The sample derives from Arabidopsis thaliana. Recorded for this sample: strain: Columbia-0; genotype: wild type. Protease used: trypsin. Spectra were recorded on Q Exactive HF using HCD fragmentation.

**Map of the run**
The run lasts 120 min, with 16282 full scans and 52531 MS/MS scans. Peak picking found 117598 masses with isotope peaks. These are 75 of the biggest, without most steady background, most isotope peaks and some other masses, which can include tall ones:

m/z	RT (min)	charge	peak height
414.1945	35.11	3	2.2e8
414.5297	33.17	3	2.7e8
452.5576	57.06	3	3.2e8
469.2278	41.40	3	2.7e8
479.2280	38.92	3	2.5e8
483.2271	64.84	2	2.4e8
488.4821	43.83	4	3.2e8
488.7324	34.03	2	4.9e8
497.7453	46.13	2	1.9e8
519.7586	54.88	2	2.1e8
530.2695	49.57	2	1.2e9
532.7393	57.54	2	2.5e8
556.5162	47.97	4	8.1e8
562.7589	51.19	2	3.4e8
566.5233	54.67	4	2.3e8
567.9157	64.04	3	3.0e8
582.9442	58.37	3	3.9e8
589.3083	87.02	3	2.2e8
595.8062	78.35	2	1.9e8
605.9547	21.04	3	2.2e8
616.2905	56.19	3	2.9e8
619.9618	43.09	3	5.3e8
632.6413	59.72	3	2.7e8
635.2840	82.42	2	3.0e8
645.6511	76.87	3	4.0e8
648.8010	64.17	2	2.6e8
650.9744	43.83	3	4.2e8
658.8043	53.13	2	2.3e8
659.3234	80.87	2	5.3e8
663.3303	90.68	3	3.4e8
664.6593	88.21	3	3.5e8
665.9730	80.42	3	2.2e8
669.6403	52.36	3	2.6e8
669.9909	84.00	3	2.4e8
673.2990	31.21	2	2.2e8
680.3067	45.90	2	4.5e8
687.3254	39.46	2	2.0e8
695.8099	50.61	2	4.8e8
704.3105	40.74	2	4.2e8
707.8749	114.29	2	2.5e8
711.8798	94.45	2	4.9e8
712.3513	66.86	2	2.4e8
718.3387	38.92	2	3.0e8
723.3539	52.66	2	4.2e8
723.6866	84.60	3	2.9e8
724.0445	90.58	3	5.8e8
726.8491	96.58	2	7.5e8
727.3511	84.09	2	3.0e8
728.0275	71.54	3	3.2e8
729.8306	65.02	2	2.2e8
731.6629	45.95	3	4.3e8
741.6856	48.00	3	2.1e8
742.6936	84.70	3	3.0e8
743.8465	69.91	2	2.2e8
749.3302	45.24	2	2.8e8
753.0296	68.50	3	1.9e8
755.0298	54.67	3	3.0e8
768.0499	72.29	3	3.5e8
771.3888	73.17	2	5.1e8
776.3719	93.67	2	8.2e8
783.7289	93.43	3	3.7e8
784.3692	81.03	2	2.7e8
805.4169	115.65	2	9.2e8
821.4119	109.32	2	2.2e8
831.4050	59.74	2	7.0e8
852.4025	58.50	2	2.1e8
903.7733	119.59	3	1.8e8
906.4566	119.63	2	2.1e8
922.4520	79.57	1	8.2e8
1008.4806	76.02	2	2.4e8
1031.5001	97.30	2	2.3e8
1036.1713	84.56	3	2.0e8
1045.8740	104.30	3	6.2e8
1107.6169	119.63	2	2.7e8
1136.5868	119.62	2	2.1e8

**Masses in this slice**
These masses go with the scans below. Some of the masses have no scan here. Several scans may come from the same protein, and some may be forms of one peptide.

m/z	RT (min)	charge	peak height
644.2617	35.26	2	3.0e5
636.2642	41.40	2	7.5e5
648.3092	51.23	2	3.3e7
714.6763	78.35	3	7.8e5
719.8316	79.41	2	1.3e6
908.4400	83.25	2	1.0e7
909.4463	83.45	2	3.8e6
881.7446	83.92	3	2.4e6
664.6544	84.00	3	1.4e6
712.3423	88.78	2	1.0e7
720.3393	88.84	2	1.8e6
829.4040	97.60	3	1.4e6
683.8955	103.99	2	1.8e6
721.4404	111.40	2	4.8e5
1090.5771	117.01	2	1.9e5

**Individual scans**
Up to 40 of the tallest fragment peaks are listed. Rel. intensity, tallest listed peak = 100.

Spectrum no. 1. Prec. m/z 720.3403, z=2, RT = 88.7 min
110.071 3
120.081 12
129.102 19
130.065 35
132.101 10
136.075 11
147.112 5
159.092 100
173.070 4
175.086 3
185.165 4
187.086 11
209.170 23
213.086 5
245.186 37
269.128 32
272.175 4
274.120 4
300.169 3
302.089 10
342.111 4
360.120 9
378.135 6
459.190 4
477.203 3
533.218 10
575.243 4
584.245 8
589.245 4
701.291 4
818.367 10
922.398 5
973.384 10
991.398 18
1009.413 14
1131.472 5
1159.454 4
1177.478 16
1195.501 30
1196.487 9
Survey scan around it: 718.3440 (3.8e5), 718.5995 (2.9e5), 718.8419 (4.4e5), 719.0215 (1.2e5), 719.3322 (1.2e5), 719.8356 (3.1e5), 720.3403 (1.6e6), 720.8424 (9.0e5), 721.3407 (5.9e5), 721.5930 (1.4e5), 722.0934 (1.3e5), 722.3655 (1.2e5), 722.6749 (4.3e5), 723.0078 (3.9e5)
Peak annotations: y1 (132.10); imm. W (159.09); b2-H2O (213.09); y2 (245.19); WI-CO internal (272.18); SW internal (274.12); WI internal (300.17); b3-H2O (360.12); b3 (378.14); b4-H2O (459.19); b4 (477.20); b10-H2O^2 (589.25); b8 (922.40); b9-H2O (991.40); b9 (1009.41); b10-H2O (1177.48); b10 (1195.50)
Proposed peptide: ETM[+15.9949]VKDDSSWII
Reliability: 0.99
Source protein: Probable sucrose-phosphatase 2 (SPP2, Q9SJ66)

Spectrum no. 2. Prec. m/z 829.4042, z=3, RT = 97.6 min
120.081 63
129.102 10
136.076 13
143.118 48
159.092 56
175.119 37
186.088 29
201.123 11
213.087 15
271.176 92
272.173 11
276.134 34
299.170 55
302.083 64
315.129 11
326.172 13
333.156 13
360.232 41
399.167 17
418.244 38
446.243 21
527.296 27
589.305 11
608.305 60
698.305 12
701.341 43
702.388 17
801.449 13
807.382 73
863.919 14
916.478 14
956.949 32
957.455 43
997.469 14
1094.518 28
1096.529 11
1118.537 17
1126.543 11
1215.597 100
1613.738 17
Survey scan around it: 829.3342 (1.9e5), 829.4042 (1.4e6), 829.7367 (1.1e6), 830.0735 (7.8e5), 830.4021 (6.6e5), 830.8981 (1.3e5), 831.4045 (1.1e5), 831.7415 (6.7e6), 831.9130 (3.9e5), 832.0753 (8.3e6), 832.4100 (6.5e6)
Peak annotations: imm. F (120.08); imm. W (159.09); y1 (175.12); b3 (186.09); PD internal (213.09); a4 (271.18); FQ internal (276.13); b4 (299.17); QGE internal (315.13); LPD internal (326.17); FQG internal (333.16); y3 (360.23); PDW internal (399.17); a5 (418.24); b5 (446.24); y5 (589.31); y11^2 (608.31); y12^2 (701.34); y6 (702.39); y7 (801.45); y14^2 (807.38); y15^2 (863.92); y8 (916.48); y17^2 (956.95); y17^2+i (957.46); y19^2 (1094.52); y10 (1118.54); y11 (1215.60); y14 (1613.74)
Proposed peptide: AGGIFQGELPDWPSDDVLNDGKR
Reliability: 0.99
Source protein: UPF0725 protein At1g23950 (At1g23950, Q9LR97)

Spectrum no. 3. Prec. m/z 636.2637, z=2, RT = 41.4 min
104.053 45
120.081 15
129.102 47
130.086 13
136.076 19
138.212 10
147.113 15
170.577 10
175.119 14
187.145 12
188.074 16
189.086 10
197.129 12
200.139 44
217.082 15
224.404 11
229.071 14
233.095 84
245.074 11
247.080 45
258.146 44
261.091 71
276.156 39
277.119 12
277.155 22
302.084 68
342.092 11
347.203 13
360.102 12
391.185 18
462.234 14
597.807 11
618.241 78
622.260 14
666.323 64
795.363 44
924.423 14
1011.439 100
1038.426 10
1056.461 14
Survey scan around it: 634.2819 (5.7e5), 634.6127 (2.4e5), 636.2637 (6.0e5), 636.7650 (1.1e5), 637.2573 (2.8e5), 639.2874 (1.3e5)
Peak annotations: imm. M (104.05); imm. F (120.08); y1 (175.12); ES-CO internal (189.09); ES internal (217.08); a2 (233.10); b2 (261.09); y3 (347.20); y4 (462.23); y6 (666.32); y7 (795.36); y8 (924.42); y9 (1011.44)
Proposed peptide: MESEEGFDATR
Reliability: 0.99
Source protein: Protein transport protein SEC23 E (SEC23E, Q9LUG1)

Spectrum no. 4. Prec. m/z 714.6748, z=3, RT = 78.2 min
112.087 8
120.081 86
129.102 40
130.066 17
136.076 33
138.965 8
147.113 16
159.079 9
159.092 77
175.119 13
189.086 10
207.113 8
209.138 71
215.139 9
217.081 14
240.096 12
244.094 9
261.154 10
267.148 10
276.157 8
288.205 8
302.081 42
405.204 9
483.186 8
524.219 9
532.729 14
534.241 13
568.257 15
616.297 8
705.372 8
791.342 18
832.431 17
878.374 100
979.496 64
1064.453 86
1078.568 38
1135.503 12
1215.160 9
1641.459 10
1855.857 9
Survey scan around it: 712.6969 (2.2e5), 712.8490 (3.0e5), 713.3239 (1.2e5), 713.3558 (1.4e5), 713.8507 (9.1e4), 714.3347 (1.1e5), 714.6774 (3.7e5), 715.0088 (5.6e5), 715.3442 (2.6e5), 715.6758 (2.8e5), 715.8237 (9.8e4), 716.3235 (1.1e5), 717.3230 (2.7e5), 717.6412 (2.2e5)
Peak annotations: imm. F (120.08); y1-H2O (129.10); y2-NH3^2 (130.07); y1 (147.11); imm. W (159.09); SE-CO internal (189.09); SE internal (217.08); y2 (276.16); y8-NH3^2 (524.22); y8^2 (532.73); y4 (534.24); y6 (791.34); b8 (832.43); y7 (878.37); b9 (979.50); y8 (1064.45); b10 (1078.57)
Proposed peptide: KNIGQFSGFVWSEQEEEK
Reliability: 0.99
Source protein: DEK domain-containing chromatin-associated protein 1 (DEK1, Q9SMM8)

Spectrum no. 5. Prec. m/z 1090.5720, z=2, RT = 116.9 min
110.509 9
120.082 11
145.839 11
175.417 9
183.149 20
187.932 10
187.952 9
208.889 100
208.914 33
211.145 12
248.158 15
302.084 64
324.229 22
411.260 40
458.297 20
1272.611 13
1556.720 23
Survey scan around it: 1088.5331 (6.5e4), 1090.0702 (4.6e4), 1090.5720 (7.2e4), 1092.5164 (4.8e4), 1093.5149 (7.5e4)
Peak annotations: imm. F (120.08); a2 (183.15); b2 (211.15); b3 (324.23); b4 (411.26)
Proposed peptide: LPLSC[+57.0215]ASQIFQLTQELGFK
Reliability: 0.25
Source protein: TCP domain-containing protein (C24_LOCUS14721, A0A5S9XHZ3), if the peptide is right

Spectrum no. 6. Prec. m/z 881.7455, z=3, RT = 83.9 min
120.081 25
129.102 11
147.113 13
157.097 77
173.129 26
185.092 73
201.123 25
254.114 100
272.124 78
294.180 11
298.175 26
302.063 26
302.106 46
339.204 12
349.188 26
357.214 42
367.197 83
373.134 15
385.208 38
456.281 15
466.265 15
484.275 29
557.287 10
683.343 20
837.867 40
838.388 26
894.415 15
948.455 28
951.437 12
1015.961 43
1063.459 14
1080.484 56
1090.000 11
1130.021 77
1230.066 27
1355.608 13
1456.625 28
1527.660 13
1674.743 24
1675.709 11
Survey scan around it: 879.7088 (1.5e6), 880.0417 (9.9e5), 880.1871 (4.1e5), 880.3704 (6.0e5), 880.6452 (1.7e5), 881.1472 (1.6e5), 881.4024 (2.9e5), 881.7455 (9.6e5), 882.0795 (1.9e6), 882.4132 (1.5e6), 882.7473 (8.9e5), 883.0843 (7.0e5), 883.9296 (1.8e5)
Peak annotations: imm. F (120.08); y1-H2O (129.10); y1 (147.11); a2 (157.10); SI-CO internal (173.13); b2 (185.09); SI internal (201.12); b3-H2O (254.11); b3 (272.12); y2 (294.18); PSI internal (298.18); a4 (357.21); b4-H2O (367.20); EEN internal (373.13); b4 (385.21); a5 (456.28); b5-H2O (466.27); b5 (484.28); y6 (683.34); y14^2 (837.87); b8-H2O (838.39); y15^2 (894.42); y8 (948.46); y16^2 (951.44); y17^2 (1015.96); y18^2 (1080.48); y19^2 (1130.02); y21^2 (1230.07); y11 (1355.61); y12 (1456.63); y13 (1527.66); y14 (1674.74)
Proposed peptide: SPSIVEENIFATEYDHQSQSSFK
Reliability: 0.99
Source protein: Regulator of Vps4 activity in the MVB pathway protein (ISTL5, F4ITF9)

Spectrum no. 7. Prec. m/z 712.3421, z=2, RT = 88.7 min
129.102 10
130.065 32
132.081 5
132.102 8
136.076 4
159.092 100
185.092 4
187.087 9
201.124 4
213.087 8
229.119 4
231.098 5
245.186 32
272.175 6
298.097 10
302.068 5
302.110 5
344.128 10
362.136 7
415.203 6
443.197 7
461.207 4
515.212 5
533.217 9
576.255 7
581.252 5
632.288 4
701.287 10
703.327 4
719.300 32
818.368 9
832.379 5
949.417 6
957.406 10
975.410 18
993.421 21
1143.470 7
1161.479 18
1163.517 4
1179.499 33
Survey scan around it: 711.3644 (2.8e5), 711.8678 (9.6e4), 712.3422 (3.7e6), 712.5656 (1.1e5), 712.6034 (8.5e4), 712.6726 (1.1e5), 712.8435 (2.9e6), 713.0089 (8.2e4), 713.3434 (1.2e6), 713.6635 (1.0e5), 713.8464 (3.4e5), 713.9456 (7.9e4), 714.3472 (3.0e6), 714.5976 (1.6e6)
Relative to scan 1, the neutral mass is about 16.00 Da lighter. The peaks in common include that scan's y1 and y2. Shifted by that mass: scan 1's b3 to 362.14, b4 to 461.21, b9 to 993.42, b10 to 1179.50.
Peak annotations: y1 (132.10); imm. W (159.09); b2-H2O (213.09); b2 (231.10); y2 (245.19); b3-H2O (344.13); b3 (362.14); b4-H2O (443.20); b4 (461.21); b10-H2O^2 (581.25); b9-H2O (975.41); b9 (993.42); b10-H2O (1161.48); b10 (1179.50)
Proposed peptide: ETMVKDDSSWII
Reliability: 0.99
Source protein: Probable sucrose-phosphatase 2 (SPP2, Q9SJ66)

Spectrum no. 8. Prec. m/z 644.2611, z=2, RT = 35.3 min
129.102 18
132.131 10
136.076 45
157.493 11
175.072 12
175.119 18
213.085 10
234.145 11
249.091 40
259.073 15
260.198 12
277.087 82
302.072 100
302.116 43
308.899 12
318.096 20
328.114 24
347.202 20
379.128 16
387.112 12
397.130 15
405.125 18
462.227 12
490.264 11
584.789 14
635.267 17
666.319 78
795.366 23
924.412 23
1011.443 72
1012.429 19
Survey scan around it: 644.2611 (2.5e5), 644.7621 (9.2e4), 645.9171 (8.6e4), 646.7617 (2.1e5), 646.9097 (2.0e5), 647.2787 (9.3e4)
Compared with scan 3, this peptide measures about 15.99 Da heavier. Shared peaks include scan 3's y1, y3, y4, y6, y7, y8 and y9. Moved by the same mass: that scan's b2 to 277.09.
Peak annotations: y1 (175.12); b2-CH4SO (213.09); a2 (249.09); b2-H2O (259.07); b2 (277.09); y3 (347.20); y4 (462.23); parent-H2O^2 (635.27); y6 (666.32); y7 (795.37); y8 (924.41); y9 (1011.44)
Proposed peptide: M[+15.9949]ESEEGFDATR
Reliability: 0.99
Source protein: Protein transport protein SEC23 E (SEC23E, Q9LUG1)

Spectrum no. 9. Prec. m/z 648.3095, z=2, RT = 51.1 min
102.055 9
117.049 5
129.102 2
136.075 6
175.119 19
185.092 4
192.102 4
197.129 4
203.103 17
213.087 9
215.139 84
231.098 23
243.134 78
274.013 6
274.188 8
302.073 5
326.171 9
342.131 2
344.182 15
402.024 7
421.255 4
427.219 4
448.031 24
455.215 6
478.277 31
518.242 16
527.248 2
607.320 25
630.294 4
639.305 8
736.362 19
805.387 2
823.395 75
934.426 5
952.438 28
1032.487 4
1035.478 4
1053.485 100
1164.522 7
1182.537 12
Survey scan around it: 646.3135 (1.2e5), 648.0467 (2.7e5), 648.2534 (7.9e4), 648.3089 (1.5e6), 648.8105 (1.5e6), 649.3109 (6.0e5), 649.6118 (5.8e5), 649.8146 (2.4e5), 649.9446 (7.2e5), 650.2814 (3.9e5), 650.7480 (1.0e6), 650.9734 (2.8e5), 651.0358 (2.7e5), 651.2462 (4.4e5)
Peak annotations: imm. E (102.06); y1 (175.12); ET-CO internal (203.10); ET-H2O internal (213.09); a2 (215.14); ET internal (231.10); b2 (243.13); y2 (274.19); b3-H2O (326.17); b3 (344.18); y3 (421.26); b4-H2O (455.22); y4 (478.28); y9-H2O^2 (518.24); y9^2 (527.25); y5 (607.32); parent-H2O^2 (639.31); y6 (736.36); y7-H2O (805.39); y7 (823.40); y8-H2O (934.43); y8 (952.44); y9-H2O (1035.48); y9 (1053.49); y10-H2O (1164.52); y10 (1182.54)
Proposed peptide: LETESEEGFVR
Reliability: 0.99
Source protein: Translation initiation factor IF-2, mitochondrial (At4g11160, Q67ZW2)

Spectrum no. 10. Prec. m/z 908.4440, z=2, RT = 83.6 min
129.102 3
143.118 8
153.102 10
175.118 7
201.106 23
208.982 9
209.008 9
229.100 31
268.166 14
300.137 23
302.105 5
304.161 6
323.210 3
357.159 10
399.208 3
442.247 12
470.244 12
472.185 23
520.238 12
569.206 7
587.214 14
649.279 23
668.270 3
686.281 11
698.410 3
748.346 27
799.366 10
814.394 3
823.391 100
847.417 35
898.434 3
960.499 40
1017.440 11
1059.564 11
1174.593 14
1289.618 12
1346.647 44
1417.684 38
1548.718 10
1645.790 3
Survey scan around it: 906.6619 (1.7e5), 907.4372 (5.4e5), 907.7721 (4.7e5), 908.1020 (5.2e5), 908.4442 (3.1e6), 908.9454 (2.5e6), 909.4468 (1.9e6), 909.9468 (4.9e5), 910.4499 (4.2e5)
Peak annotations: a2 (143.12); b2-H2O (153.10); y1 (175.12); PM-CO internal (201.11); PM internal (229.10); b3 (268.17); PMA internal (300.14); y2 (304.16); PMAG internal (357.16); b4 (399.21); a5 (442.25); b5 (470.24); PMAGD internal (472.19); y4 (520.24); PMAGDD internal (587.21); y5 (649.28); y6 (748.35); y15-H2O^2 (814.39); y15^2 (823.39); y7 (847.42); y8 (960.50); y9 (1059.56); y10 (1174.59); y11 (1289.62); y12 (1346.65); y13 (1417.68); y14 (1548.72); y15 (1645.79)
Proposed peptide: GLPMAGDDVIVVESEER
Reliability: 0.99
Source protein: Translation initiation factor IF-2, mitochondrial (At4g11160, Q67ZW2)

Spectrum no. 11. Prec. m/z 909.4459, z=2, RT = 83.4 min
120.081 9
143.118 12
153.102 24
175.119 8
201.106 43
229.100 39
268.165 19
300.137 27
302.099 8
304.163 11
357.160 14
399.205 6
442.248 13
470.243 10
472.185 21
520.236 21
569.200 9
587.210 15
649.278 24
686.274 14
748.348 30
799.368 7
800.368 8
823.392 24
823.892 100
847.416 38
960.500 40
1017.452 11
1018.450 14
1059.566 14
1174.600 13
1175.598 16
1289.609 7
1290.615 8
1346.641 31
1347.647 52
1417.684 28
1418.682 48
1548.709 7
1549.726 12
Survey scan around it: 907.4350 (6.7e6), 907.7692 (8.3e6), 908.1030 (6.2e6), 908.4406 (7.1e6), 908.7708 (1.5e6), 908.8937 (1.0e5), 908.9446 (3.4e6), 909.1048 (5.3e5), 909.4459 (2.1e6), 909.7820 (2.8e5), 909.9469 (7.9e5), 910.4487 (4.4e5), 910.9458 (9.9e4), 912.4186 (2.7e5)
Peak annotations: a2 (143.12); b2-H2O (153.10); y1 (175.12); PM-CO internal (201.11); PM internal (229.10); b3 (268.17); PMA internal (300.14); y2 (304.16); PMAG internal (357.16); b4 (399.21); a5 (442.25); b5 (470.24); PMAGD internal (472.19); y4 (520.24); PMAGDD internal (587.21); y5 (649.28); y6 (748.35); y15^2 (823.39); y15^2+i (823.89); y7 (847.42); y8 (960.50); y9 (1059.57); y10 (1174.60); y10+i (1175.60); y11 (1289.61); y11+i (1290.62); y12 (1346.64); y12+i (1347.65); y13 (1417.68); y13+i (1418.68); y14 (1548.71)
Proposed peptide: GLPMAGDDVIVVESEER isolated at M+2
Reliability: 0.99
Source protein: Translation initiation factor IF-2, mitochondrial (At4g11160, Q67ZW2)

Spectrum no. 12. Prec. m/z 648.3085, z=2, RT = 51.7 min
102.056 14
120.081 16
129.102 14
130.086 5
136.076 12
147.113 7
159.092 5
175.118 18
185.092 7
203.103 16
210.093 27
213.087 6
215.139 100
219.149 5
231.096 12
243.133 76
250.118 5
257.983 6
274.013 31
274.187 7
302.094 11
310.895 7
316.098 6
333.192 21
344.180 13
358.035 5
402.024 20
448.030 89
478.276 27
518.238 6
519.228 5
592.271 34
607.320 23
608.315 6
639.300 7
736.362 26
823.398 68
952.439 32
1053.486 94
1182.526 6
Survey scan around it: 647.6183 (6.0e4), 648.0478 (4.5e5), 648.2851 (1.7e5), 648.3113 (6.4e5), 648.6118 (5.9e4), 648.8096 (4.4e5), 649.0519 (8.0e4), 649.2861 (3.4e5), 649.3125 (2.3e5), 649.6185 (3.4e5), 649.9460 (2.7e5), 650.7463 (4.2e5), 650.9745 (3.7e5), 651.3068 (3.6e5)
Same precursor as scan 9. Shared peaks include scan 9's y2, y4, y5, y6, y7, y8, y9 and y10.
Peak annotations: imm. E (102.06); imm. F (120.08); y1 (175.12); ET-CO internal (203.10); ET-H2O internal (213.09); a2 (215.14); ET internal (231.10); b2 (243.13); y2 (274.19); b3 (344.18); y4 (478.28); y9-H2O^2 (518.24); y5 (607.32); parent-H2O^2 (639.30); y6 (736.36); y7 (823.40); y8 (952.44); y9 (1053.49); y10 (1182.53)
Proposed peptide: LETESEEGFVR
Reliability: 0.99
Source protein: Translation initiation factor IF-2, mitochondrial (At4g11160, Q67ZW2)

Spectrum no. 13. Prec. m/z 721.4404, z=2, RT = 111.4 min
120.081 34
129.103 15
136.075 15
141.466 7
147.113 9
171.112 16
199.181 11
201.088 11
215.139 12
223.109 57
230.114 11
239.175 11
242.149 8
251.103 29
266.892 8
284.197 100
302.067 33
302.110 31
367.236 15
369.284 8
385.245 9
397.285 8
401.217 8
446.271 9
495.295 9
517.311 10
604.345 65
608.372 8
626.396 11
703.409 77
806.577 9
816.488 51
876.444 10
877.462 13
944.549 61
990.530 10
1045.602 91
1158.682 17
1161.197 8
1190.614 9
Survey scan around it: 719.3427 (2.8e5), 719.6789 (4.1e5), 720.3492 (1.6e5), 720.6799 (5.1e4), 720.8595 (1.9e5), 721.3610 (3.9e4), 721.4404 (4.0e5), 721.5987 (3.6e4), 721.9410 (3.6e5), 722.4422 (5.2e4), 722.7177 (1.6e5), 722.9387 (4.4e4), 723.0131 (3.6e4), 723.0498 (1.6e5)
Peak annotations: b2 (171.11); LT internal (215.14); TQ internal (230.11); QL internal (242.15); b3 (284.20); a4 (369.28); GLLT internal (385.25); b4 (397.29); y4 (446.27); y5 (517.31); y6 (604.35); b6-H2O (608.37); b6 (626.40); y7 (703.41); y8 (816.49); y9 (944.55); y10 (1045.60); y11 (1158.68)
Proposed peptide: IGLLTQLVSAGLTR
Reliability: 0.99
Source protein: Aspartic proteinase Asp1 (At1g44130, A0A654EL64)

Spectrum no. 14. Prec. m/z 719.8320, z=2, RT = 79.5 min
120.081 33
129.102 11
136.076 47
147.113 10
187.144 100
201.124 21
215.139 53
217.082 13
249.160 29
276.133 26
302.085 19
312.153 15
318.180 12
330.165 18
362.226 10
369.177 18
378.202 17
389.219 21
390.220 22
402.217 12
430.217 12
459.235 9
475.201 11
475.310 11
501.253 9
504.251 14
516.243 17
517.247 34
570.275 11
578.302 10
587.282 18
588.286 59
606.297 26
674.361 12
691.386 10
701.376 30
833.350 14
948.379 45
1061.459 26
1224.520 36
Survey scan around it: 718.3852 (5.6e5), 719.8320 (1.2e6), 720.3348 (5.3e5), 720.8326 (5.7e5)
Peak annotations: imm. F (120.08); y1-H2O (129.10); imm. Y (136.08); y1 (147.11); a2 (187.14); b2 (215.14); b3 (378.20); y6 (833.35); y7 (948.38); y8 (1061.46); y9 (1224.52)
Proposed peptide: TLYIDSC[+57.0215]YFEK
Reliability: 0.99
Source protein: F-box/LRR-repeat protein At4g14096 (At4g14096, Q94B46)

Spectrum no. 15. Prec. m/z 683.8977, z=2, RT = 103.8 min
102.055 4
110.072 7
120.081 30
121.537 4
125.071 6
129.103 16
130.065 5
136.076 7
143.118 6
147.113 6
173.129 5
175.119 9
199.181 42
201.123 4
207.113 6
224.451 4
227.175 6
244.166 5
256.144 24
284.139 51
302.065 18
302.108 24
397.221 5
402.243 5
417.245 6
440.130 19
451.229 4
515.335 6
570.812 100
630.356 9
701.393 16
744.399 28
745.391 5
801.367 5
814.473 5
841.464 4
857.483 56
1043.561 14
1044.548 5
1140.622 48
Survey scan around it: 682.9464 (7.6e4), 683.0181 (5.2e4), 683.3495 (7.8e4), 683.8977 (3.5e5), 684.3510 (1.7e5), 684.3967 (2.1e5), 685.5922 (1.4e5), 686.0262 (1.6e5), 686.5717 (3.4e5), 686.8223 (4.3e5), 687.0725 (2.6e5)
Peak annotations: imm. E (102.06); y1 (175.12); a2 (199.18); b2 (227.18); PW-CO internal (256.14); PW internal (284.14); IPW internal (397.22); y3 (417.25); y9^2 (570.81); y5 (630.36); y6 (744.40); y7 (857.48); y8 (1043.56); y9 (1140.62)
Proposed peptide: IIPWINNVLER
Reliability: 0.99
Source protein: F-box/LRR-repeat protein At4g14096 (At4g14096, Q94B46) (or a close relative)

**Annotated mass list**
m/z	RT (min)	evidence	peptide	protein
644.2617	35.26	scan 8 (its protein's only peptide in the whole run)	M[+15.9949]ESEEGFDATR	SEC23E (rests on one peptide)
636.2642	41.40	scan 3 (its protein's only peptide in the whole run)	MESEEGFDATR	SEC23E (rests on one peptide)
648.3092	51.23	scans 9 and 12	LETESEEGFVR	Translation initiation factor IF-2, mitochondrial (Q67ZW2)
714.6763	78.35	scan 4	KNIGQFSGFVWSEQEEEK	DEK1
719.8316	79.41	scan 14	TLYIDSC[+57.0215]YFEK	At4g14096
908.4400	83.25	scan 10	GLPMAGDDVIVVESEER	Translation initiation factor IF-2, mitochondrial (Q67ZW2)
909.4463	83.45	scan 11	GLPMAGDDVIVVESEER isolated at M+2	Translation initiation factor IF-2, mitochondrial (Q67ZW2)
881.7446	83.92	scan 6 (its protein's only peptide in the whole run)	SPSIVEENIFATEYDHQSQSSFK	ISTL5 (rests on one peptide)
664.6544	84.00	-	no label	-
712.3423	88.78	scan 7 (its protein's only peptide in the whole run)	ETMVKDDSSWII	SPP2 (rests on one peptide)
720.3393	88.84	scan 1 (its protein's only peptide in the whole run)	ETM[+15.9949]VKDDSSWII	SPP2 (rests on one peptide)
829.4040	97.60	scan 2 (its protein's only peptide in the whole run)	AGGIFQGELPDWPSDDVLNDGKR	At1g23950 (rests on one peptide)
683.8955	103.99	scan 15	IIPWINNVLER	At4g14096 (or a close relative)
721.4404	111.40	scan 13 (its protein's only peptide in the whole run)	IGLLTQLVSAGLTR	Aspartic proteinase Asp1 (A0A654EL64) (rests on one peptide)
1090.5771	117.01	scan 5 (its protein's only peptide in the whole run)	LPLSC[+57.0215]ASQIFQLTQELGFK (only a guess)	TCP domain-containing protein (A0A5S9XHZ3), if the peptide is right (rests on one peptide)

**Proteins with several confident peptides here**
- Scans 9, 10, 11 and 12: 2 peptides of Translation initiation factor IF-2, mitochondrial (At4g11160, Q67ZW2). These scans cover residues 463-479 and 511-521 of its 743 residues.
- Scans 14 and 15: 2 peptides of F-box/LRR-repeat protein At4g14096 (At4g14096, Q94B46). These scans cover residues 102-112 and 162-172 of its 468 residues. 1 of the peptides could also come from a close relative.